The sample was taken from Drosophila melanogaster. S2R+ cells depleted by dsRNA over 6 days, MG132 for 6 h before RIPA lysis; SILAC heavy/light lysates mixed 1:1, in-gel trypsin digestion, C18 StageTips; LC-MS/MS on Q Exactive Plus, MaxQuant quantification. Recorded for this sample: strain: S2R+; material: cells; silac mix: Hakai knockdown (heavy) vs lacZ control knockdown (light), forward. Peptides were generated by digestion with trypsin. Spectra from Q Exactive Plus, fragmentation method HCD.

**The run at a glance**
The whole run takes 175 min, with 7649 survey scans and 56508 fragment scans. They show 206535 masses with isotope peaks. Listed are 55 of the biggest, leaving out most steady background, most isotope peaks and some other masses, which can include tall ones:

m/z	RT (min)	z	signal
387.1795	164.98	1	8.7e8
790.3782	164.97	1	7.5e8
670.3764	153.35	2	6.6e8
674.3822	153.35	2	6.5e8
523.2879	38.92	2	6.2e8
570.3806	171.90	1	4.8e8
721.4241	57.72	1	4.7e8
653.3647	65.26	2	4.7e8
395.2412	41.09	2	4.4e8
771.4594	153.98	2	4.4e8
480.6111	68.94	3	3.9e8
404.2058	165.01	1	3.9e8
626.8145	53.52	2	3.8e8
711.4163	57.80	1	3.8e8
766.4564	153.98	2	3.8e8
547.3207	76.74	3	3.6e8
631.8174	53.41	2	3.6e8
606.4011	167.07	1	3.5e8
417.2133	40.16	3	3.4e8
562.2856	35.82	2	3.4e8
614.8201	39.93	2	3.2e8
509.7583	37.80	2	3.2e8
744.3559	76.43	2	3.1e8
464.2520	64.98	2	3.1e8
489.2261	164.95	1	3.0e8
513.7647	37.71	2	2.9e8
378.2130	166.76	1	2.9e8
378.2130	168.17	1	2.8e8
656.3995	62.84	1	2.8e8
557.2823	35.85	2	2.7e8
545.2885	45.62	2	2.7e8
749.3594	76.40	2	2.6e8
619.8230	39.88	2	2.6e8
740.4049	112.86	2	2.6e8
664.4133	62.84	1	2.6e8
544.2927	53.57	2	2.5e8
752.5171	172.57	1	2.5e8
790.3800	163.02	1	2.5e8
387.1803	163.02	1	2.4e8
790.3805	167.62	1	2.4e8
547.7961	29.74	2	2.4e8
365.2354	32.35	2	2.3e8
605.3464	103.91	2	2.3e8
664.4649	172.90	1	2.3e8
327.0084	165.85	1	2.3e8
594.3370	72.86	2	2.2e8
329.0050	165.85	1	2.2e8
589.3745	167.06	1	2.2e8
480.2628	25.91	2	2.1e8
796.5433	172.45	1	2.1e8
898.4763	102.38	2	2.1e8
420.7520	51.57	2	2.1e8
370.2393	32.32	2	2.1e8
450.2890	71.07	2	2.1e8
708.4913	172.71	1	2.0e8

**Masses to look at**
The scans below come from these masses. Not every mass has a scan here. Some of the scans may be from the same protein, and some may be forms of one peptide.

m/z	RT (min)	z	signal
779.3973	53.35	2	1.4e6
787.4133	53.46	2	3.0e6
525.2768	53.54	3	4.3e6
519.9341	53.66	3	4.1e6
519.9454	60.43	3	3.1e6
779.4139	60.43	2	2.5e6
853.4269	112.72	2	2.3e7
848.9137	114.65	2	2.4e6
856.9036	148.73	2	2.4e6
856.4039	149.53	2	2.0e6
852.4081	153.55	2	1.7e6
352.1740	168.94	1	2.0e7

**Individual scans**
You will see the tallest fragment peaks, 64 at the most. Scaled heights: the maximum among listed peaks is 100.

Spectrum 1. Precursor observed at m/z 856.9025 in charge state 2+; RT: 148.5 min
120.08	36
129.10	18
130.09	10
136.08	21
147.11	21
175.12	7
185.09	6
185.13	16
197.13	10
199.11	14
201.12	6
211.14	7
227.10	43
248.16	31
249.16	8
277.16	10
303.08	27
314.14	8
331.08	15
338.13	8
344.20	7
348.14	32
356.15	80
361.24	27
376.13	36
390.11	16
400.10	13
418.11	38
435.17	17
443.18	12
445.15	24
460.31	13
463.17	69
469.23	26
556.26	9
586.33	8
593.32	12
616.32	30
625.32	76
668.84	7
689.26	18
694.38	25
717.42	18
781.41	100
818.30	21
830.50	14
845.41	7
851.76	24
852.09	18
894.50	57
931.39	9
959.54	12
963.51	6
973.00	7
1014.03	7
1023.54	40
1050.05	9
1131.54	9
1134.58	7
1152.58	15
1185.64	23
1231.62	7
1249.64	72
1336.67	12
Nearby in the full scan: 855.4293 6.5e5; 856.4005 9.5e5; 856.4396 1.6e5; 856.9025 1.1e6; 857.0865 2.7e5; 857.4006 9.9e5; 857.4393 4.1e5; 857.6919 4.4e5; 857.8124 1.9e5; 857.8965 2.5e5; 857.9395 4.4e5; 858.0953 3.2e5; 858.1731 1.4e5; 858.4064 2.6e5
Annotated peaks: 781.41 y(7)+ | 356.15 int(PEE) | 625.32 y(11)++ | 1249.64 y(11)+ | 463.17 b(3)+ | 894.50 y(8)+ | 227.10 int(PE) | 1023.54 y(9)+ | 376.13 b(2)+ | 120.08 F immonium | 348.14 a(2)+ | 248.16 y(2)+ | 616.32 y(11)-H2O++ | 361.24 y(3)+ | 469.23 int(PEEI) | 694.38 y(6)+ | 445.15 b(3)-H2O+ | 1185.64 y(11)-CH4SO+ | 818.30 b(6)+ | 147.11 y(1)+ | 689.26 b(5)+ | 129.10 y(1)-H2O+ | 717.42 y(7)-CH4SO+ | 435.17 a(3)+ | 1152.58 y(10)+ | 830.50 y(8)-CH4SO+ | 199.11 int(PE-CO) | 460.31 y(4)+ | 959.54 y(9)-CH4SO+ | 443.18 int(SPEE) | 1336.67 y(12)+ | 593.32 y(11)-CH4SO++ | 130.09 y(1)-NH3+ | 556.26 int(PEEIS) | 931.39 b(7)+ | 314.14 int(SPE) | 338.13 int(PEE-H2O) | 1134.58 y(10)-H2O+ | 668.84 y(12)++ | 1231.62 y(11)-H2O+ | 185.09 int(SP) | 201.12 int(IS)
Top hit: C[Nethylmaleimide]FSPEEISSM[Oxidation]VLTK with an M+1 precursor
Estimated confidence: 0.99

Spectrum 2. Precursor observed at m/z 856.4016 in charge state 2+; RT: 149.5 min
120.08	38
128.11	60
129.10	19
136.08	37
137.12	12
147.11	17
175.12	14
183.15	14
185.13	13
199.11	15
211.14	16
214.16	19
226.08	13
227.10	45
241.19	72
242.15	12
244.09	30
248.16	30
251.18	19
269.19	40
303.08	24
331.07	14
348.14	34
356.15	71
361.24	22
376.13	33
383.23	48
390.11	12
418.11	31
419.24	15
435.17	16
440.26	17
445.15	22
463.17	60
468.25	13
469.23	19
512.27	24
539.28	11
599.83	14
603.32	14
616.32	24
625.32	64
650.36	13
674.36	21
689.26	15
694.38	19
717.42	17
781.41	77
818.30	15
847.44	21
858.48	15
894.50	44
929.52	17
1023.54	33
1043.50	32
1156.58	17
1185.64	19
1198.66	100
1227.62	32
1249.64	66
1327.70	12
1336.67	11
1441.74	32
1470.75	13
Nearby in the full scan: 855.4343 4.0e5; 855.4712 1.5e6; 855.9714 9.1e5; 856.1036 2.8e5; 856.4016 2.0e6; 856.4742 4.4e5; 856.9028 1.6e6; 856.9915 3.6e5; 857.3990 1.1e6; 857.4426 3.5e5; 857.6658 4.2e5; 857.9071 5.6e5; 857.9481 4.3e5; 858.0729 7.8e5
Annotated peaks: 781.41 y(7)+ | 356.15 int(PEE) | 1249.64 y(11)+ | 625.32 y(11)++ | 463.17 b(3)+ | 894.50 y(8)+ | 120.08 F immonium | 348.14 a(2)+ | 1023.54 y(9)+ | 376.13 b(2)+ | 248.16 y(2)+ | 512.27 y(9)++ | 616.32 y(11)-H2O++ | 361.24 y(3)+ | 445.15 b(3)-H2O+ | 694.38 y(6)+ | 469.23 int(PEEI) | 129.10 y(1)-H2O+ | 1185.64 y(11)-CH4SO+ | 147.11 y(1)+ | 717.42 y(7)-CH4SO+ | 435.17 a(3)+ | 689.26 b(5)+ | 818.30 b(6)+ | 1336.67 y(12)+
Top hit: C[Nethylmaleimide]FSPEEISSM[Oxidation]VLTK
Estimated confidence: 0.99

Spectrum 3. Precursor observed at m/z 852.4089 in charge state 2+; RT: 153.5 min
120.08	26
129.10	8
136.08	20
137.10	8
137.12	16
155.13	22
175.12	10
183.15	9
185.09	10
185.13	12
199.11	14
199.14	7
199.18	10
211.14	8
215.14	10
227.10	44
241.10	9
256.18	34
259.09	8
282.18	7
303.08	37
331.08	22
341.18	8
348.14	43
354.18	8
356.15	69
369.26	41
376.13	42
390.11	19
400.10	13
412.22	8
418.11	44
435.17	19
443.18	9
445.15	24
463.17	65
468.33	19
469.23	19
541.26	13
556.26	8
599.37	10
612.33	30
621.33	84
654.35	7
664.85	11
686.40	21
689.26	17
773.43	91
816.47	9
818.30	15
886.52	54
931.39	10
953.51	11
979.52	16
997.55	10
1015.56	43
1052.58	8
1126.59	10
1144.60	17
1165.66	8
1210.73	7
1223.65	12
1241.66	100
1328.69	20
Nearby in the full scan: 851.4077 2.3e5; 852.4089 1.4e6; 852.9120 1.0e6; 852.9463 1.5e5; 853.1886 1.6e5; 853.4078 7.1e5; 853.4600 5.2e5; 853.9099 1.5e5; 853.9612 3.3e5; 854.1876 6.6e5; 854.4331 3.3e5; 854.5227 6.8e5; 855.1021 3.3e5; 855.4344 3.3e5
Relative to scan 2, this peptide measures about 7.99 Da lighter. Shared peaks include that scan's b(2)+, b(3)+, b(5)+ and b(6)+. Shifted by that mass: that scan's y(6)+ to 686.40, y(7)+ to 773.43, y(8)+ to 886.52, y(9)+ to 1015.56, y(11)+ to 1241.66.
Annotated peaks: 1241.66 y(11)+ | 773.43 y(7)+ | 621.33 y(11)++ | 356.15 int(PEE) | 463.17 b(3)+ | 886.52 y(8)+ | 227.10 int(PE) | 1015.56 y(9)+ | 348.14 a(2)+ | 376.13 b(2)+ | 369.26 y(3)+ | 256.18 y(2)+ | 612.33 y(11)-H2O++ | 120.08 F immonium | 445.15 b(3)-H2O+ | 155.13 y(1)+ | 686.40 y(6)+ | 1328.69 y(12)+ | 435.17 a(3)+ | 469.23 int(PEEI) | 468.33 y(4)+ | 689.26 b(5)+ | 1144.60 y(10)+ | 137.12 y(1)-H2O+ | 818.30 b(6)+ | 199.11 int(PE-CO) | 1223.65 y(11)-H2O+ | 664.85 y(12)++ | 215.14 int(LT) | 1126.59 y(10)-H2O+ | 931.39 b(7)+ | 599.37 y(5)+ | 997.55 y(9)-H2O+ | 185.09 int(SP) | 443.18 int(SPEE) | 556.26 int(PEEIS) | 259.09 int(EE)
Top hit: C[Nethylmaleimide]FSPEEISSMVLTK[Label:13C(6)15N(2)]
Estimated confidence: 0.99

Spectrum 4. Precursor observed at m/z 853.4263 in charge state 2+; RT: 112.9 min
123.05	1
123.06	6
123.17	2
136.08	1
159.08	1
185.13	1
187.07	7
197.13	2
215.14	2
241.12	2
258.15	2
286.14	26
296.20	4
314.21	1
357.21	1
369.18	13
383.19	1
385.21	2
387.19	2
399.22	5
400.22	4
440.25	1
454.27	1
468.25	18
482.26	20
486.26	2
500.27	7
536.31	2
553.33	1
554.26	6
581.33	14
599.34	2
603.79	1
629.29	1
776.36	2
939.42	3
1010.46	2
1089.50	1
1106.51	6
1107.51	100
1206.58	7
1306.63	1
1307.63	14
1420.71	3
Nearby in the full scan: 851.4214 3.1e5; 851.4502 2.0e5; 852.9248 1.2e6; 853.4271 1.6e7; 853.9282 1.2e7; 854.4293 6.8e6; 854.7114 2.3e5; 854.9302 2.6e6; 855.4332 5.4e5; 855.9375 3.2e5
Annotated peaks: 1107.51 y(9)+ | 286.14 b(3)+ | 482.26 b(5)-H2O+ | 1307.63 y(11)+ | 581.33 b(6)-H2O+ | 1206.58 y(10)+ | 187.07 b(2)+ | 500.27 b(5)+ | 554.26 y(9)++ | 399.22 b(4)+ | 400.22 y(3)+ | 296.20 int(VIT-H2O) | 1420.71 y(12)+ | 939.42 y(7)+ | 776.36 y(6)+ | 258.15 a(3)+ | 1010.46 y(8)+ | 599.34 b(6)+ | 197.13 int(VP) | 215.14 int(IT) | 1089.50 y(9)-H2O+ | 136.08 Y immonium | 603.79 y(10)++ | 314.21 int(VIT) | 185.13 y(1)+ | 383.19 y(3)-NH3+ | 159.08 a(2)+ | 1306.63 b(12)+ | 629.29 y(5)+
Top hit: DAVITVPAYFNDSQR[Label:13C(6)15N(4)]
Estimated confidence: 0.99

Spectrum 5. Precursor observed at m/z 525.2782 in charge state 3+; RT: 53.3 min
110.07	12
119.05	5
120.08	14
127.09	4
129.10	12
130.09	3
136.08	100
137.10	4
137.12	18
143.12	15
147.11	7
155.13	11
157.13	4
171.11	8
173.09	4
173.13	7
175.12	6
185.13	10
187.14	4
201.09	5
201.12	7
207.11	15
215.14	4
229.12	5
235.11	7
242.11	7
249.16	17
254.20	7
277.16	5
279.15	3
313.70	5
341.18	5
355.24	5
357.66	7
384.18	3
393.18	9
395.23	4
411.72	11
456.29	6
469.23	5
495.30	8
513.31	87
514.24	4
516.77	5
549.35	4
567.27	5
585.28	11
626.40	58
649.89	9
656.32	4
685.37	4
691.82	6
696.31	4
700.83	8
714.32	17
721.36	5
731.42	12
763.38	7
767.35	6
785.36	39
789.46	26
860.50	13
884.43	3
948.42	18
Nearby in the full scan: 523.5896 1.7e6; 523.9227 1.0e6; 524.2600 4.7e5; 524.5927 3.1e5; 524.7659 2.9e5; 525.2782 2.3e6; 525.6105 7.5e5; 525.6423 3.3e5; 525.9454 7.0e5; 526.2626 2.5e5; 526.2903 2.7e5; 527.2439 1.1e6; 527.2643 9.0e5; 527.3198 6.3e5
Annotated peaks: 136.08 Y immonium | 513.31 y(5)+ | 626.40 y(6)+ | 785.36 b(7)+ | 789.46 y(7)+ | 948.42 b(8)+ | 137.12 y(1)-H2O+ | 249.16 int(YL-CO) | 714.32 b(6)+ | 143.12 int(LG-CO) | 207.11 int(AY-CO) | 860.50 y(8)+ | 155.13 y(1)+ | 585.28 b(5)+ | 393.18 b(7)++ | 495.30 y(5)-H2O+ | 171.11 int(LG) | 357.66 b(6)++ | 201.12 int(TV) | 254.20 y(2)+ | 173.13 int(TV-CO) | 235.11 int(AY) | 456.29 y(4)+ | 767.35 b(7)-H2O+ | 201.09 int(AE) | 721.36 b(7)-CH4SO+ | 313.70 y(6)++ | 355.24 y(3)+ | 277.16 int(YL) | 567.27 b(5)-H2O+ | 395.23 y(7)++ | 173.09 int(TA) | 696.31 b(6)-H2O+ | 514.24 b(4)+ | 384.18 b(7)-H2O++ | 884.43 b(8)-CH4SO+
Top hit: M[Oxidation]K[Label:13C(6)15N(2)]ETAEAYLGTTVK[Label:13C(6)15N(2)]
Estimated confidence: 0.99

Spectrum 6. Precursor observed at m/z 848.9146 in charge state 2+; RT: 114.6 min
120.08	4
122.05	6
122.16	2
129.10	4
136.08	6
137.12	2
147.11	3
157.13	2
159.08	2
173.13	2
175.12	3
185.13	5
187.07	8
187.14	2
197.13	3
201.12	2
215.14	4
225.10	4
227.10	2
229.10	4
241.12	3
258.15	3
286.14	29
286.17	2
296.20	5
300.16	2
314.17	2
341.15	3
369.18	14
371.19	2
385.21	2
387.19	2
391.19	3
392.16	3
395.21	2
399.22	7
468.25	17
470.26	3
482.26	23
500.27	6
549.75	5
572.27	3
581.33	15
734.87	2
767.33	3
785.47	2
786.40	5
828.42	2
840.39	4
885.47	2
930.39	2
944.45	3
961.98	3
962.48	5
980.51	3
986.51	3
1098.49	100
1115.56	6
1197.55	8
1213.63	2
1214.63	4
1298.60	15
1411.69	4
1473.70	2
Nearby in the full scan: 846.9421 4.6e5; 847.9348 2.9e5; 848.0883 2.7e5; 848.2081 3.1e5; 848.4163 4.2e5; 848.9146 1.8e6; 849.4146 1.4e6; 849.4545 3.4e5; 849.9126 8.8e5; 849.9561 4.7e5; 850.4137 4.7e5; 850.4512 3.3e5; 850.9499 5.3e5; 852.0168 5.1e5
Compared with scan 4, this peptide measures about 9.02 Da lighter. The peaks in common include scan 4's b(2)+, b(3)+, b(4)+ and b(5)+. Shifted by that mass, divided by the ion's charge: scan 4's y(3)+ to 391.19, y(6)+ to 767.33, y(7)+ to 930.39, y(9)+ to 1098.49, y(9)++ to 549.75.
Annotated peaks: 1098.49 y(9)+ | 286.14 b(3)+ | 482.26 b(5)-H2O+ | 1298.60 y(11)+ | 581.33 b(6)-H2O+ | 187.07 b(2)+ | 1197.55 y(10)+ | 399.22 b(4)+ | 500.27 b(5)+ | 136.08 Y immonium | 549.75 y(9)++ | 215.14 int(IT) | 1411.69 y(12)+ | 120.08 F immonium | 175.12 y(1)+ | 391.19 y(3)+ | 258.15 a(3)+ | 197.13 int(VP) | 767.33 y(6)+ | 201.12 int(TV) | 930.39 y(7)+ | 173.13 int(TV-CO) | 187.14 int(IT-CO) | 159.08 a(2)+
Top hit: DAVITVPAYFNDSQ[Deamidated]R
Estimated confidence: 0.95

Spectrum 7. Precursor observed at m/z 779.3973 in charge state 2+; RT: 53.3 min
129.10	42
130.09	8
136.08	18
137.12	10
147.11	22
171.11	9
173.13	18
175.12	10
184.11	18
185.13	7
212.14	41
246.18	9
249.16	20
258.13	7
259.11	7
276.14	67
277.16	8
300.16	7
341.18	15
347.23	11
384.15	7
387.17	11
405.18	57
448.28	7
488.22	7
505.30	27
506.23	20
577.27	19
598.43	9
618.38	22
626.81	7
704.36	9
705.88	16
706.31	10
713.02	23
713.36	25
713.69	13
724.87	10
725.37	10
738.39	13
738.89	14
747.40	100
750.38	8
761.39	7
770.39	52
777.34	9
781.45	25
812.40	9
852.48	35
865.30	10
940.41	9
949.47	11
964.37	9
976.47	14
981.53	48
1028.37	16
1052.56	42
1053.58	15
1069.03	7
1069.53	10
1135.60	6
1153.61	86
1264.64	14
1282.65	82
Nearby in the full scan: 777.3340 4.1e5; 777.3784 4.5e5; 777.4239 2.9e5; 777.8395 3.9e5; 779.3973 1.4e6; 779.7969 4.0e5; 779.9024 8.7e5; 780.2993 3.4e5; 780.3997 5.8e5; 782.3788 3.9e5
Annotated peaks: 747.40 p-CH4SO++ | 1153.61 y(11)+ | 1282.65 y(12)+ | 276.14 b(2)+ | 405.18 b(3)+ | 770.39 p-H2O++ | 981.53 y(9)+ | 1052.56 y(10)+ | 129.10 y(1)-H2O+ | 212.14 b(2)-CH4SO+ | 852.48 y(8)+ | 505.30 y(5)+ | 781.45 y(7)+ | 147.11 y(1)+ | 618.38 y(6)+ | 506.23 b(4)+ | 249.16 int(YL-CO) | 577.27 b(5)+ | 136.08 Y immonium | 705.88 y(13)++ | 341.18 b(3)-CH4SO+ | 1264.64 y(12)-H2O+ | 347.23 y(3)+ | 387.17 b(3)-H2O+ | 706.31 b(6)+ | 246.18 y(2)+ | 171.11 int(LG) | 777.34 b(7)+ | 940.41 b(8)+ | 277.16 int(YL) | 130.09 y(1)-NH3+ | 258.13 b(2)-H2O+ | 488.22 b(4)-H2O+ | 448.28 y(4)+ | 259.11 b(2)-NH3+ | 1135.60 y(11)-H2O+
Top hit: M[Oxidation]KETAEAYLGTTVK
Estimated confidence: 0.99

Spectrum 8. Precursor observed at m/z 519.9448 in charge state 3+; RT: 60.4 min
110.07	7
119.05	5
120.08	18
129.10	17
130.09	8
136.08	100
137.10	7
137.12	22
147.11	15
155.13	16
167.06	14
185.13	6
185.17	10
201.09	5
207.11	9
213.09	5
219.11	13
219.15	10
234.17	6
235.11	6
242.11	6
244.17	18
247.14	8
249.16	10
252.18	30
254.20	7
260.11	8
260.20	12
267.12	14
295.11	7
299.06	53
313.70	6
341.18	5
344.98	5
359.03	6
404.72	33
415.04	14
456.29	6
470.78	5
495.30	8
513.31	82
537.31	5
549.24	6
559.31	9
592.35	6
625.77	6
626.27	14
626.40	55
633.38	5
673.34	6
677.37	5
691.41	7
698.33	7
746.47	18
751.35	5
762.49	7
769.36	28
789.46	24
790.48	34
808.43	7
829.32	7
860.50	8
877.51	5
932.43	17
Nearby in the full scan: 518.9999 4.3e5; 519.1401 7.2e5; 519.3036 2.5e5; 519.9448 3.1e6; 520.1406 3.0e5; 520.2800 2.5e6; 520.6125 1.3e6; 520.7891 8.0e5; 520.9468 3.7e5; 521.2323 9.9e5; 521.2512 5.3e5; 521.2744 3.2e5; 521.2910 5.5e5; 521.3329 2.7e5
Compared with scan 5, the neutral mass is about 16.00 Da lighter. The peaks in common include that scan's y(1)+, y(2)+, y(4)+, y(5)+, y(6)+, y(6)++, y(7)+ and y(8)+. Moved by the same mass: scan 5's b(6)+ to 698.33, b(7)+ to 769.36, b(8)+ to 932.43.
Annotated peaks: 136.08 Y immonium | 513.31 y(5)+ | 626.40 y(6)+ | 769.36 b(7)+ | 789.46 y(7)+ | 137.12 y(1)-H2O+ | 932.43 b(8)+ | 155.13 y(1)+ | 495.30 y(5)-H2O+ | 860.50 y(8)+ | 254.20 y(2)+ | 698.33 b(6)+ | 456.29 y(4)+ | 313.70 y(6)++ | 751.35 b(7)-H2O+
Top hit: MK[Label:13C(6)15N(2)]ETAEAYLGTTVK[Label:13C(6)15N(2)]
Estimated confidence: 0.99

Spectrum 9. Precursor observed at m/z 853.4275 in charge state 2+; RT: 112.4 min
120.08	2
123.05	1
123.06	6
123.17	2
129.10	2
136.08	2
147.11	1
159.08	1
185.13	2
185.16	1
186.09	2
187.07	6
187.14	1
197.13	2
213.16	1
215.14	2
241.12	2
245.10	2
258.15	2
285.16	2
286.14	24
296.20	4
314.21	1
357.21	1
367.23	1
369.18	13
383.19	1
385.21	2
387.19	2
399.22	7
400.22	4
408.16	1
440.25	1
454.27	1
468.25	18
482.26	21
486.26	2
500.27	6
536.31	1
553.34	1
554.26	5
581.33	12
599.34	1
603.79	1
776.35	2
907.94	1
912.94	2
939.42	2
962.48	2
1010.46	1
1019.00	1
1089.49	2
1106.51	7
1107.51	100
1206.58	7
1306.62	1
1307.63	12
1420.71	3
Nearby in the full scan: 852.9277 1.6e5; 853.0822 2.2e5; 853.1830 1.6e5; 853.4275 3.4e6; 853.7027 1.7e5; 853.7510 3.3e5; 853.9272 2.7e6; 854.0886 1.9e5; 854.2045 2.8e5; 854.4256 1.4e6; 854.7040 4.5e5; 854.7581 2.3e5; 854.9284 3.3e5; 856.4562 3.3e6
Same precursor as scan 4 and at about the same time. Recurring here: scan 4's y(7)+, y(8)+, y(9)+, y(9)++, y(10)+, y(10)++, y(11)+ and y(12)+.
Annotated peaks: 1107.51 y(9)+ | 286.14 b(3)+ | 482.26 b(5)-H2O+ | 1307.63 y(11)+ | 581.33 b(6)-H2O+ | 1206.58 y(10)+ | 399.22 b(4)+ | 187.07 b(2)+ | 500.27 b(5)+ | 554.26 y(9)++ | 400.22 y(3)+ | 296.20 int(VIT-H2O) | 1420.71 y(12)+ | 258.15 a(3)+ | 185.13 y(1)+ | 120.08 F immonium | 776.35 y(6)+ | 197.13 int(VP) | 939.42 y(7)+ | 136.08 Y immonium | 215.14 int(IT) | 1010.46 y(8)+ | 599.34 b(6)+ | 213.16 int(VI) | 187.14 int(IT-CO) | 185.16 int(VI-CO) | 159.08 a(2)+ | 383.19 y(3)-NH3+ | 314.21 int(VIT) | 603.79 y(10)++ | 1306.62 b(12)+
Top hit: DAVITVPAYFNDSQR[Label:13C(6)15N(4)]
Estimated confidence: 0.99

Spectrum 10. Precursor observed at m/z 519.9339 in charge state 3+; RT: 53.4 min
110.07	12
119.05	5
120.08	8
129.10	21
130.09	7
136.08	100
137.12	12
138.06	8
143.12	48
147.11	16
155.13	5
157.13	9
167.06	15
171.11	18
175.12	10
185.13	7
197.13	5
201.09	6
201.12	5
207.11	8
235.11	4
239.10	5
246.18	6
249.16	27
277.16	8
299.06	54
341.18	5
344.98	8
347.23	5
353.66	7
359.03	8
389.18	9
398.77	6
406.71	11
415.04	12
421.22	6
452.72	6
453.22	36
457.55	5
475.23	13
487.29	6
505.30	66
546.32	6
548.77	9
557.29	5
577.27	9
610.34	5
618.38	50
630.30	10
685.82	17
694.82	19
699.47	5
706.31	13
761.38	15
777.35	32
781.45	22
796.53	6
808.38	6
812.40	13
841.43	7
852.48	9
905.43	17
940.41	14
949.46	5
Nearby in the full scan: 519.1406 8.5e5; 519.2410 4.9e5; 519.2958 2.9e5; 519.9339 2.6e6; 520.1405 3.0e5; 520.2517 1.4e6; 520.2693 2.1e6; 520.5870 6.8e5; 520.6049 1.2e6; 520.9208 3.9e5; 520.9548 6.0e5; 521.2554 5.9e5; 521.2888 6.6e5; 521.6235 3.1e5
Same neutral mass as scan 7, in a different charge state and at about the same time. The peaks in common include that scan's b(8)+, y(1)+, y(2)+, y(3)+, y(5)+, y(6)+, y(7)+ and y(8)+.
Annotated peaks: 136.08 Y immonium | 505.30 y(5)+ | 618.38 y(6)+ | 143.12 int(LG-CO) | 777.35 b(7)+ | 249.16 int(YL-CO) | 781.45 y(7)+ | 129.10 y(1)-H2O+ | 171.11 int(LG) | 147.11 y(1)+ | 940.41 b(8)+ | 706.31 b(6)+ | 852.48 y(8)+ | 389.18 b(7)++ | 577.27 b(5)+ | 277.16 int(YL) | 207.11 int(AY-CO) | 353.66 b(6)++ | 130.09 y(1)-NH3+ | 246.18 y(2)+ | 487.29 y(5)-H2O+ | 201.09 int(AE) | 201.12 int(TV) | 341.18 b(3)-CH4SO+ | 347.23 y(3)+ | 235.11 int(AY)
Top hit: M[Oxidation]KETAEAYLGTTVK
Estimated confidence: 0.99

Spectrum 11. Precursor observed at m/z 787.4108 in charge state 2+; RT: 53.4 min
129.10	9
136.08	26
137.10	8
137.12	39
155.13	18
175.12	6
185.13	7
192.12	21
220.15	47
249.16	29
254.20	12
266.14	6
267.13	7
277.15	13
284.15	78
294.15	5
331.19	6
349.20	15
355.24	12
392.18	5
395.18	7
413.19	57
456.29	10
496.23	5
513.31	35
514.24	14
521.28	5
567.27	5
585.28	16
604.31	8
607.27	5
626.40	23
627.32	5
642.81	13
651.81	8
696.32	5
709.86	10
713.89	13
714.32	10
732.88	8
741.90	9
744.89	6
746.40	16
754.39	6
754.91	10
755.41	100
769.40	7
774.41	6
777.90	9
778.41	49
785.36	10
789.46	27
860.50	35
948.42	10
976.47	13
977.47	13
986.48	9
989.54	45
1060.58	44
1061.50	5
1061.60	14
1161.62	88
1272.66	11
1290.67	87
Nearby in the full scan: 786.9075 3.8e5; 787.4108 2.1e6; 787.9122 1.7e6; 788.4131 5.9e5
The same neutral mass as scan 5, in a different charge state and at about the same time. Recurring here: that scan's y(1)+, y(2)+, y(3)+, y(4)+, y(5)+, y(6)+, y(7)+ and y(8)+.
Annotated peaks: 755.41 p-CH4SO++ | 1161.62 y(11)+ | 1290.67 y(12)+ | 284.15 b(2)+ | 413.19 b(3)+ | 778.41 p-H2O++ | 220.15 b(2)-CH4SO+ | 989.54 y(9)+ | 1060.58 y(10)+ | 137.12 y(1)-H2O+ | 513.31 y(5)+ | 860.50 y(8)+ | 249.16 int(YL-CO) | 789.46 y(7)+ | 136.08 Y immonium | 626.40 y(6)+ | 155.13 y(1)+ | 585.28 b(5)+ | 349.20 b(3)-CH4SO+ | 514.24 b(4)+ | 713.89 y(13)++ | 277.15 int(YL) | 254.20 y(2)+ | 355.24 y(3)+ | 1272.66 y(12)-H2O+ | 456.29 y(4)+ | 714.32 b(6)+ | 785.36 b(7)+ | 948.42 b(8)+ | 651.81 b(12)-H2O++ | 395.18 b(3)-H2O+ | 267.13 b(2)-NH3+ | 266.14 b(2)-H2O+ | 521.28 b(5)-CH4SO+ | 696.32 b(6)-H2O+ | 496.23 b(4)-H2O+ | 1061.50 b(9)+ | 567.27 b(5)-H2O+
Top hit: M[Oxidation]K[Label:13C(6)15N(2)]ETAEAYLGTTVK[Label:13C(6)15N(2)]
Estimated confidence: 0.99

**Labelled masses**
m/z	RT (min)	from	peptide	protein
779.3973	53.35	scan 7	M[Oxidation]KETAEAYLGTTVK	Hsp68
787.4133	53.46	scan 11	M[Oxidation]K[Label:13C(6)15N(2)]ETAEAYLGTTVK[Label:13C(6)15N(2)]	Hsp68
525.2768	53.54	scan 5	M[Oxidation]K[Label:13C(6)15N(2)]ETAEAYLGTTVK[Label:13C(6)15N(2)]	Hsp68
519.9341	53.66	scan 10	M[Oxidation]KETAEAYLGTTVK	Hsp68
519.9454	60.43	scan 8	MK[Label:13C(6)15N(2)]ETAEAYLGTTVK[Label:13C(6)15N(2)]	Hsp68
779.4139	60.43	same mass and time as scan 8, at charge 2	MK[Label:13C(6)15N(2)]ETAEAYLGTTVK[Label:13C(6)15N(2)]	Hsp68
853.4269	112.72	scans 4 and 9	DAVITVPAYFNDSQR[Label:13C(6)15N(4)]	Hsp68 (or a close relative)
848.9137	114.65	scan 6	DAVITVPAYFNDSQ[Deamidated]R	Hsp68 (or a close relative)
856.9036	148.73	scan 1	C[Nethylmaleimide]FSPEEISSM[Oxidation]VLTK with an M+1 precursor	Hsp68
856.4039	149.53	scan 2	C[Nethylmaleimide]FSPEEISSM[Oxidation]VLTK	Hsp68
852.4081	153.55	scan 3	C[Nethylmaleimide]FSPEEISSMVLTK[Label:13C(6)15N(2)]	Hsp68
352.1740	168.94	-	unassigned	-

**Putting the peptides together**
- Scans 1, 2, 3, 4, 5, 6, 7, 8, 9, 10 and 11: 3 peptides of Heat shock protein 68 (Hsp68, O97125). These scans cover residues 110-152 of its 635 residues. 1 of the peptides could also come from a close relative.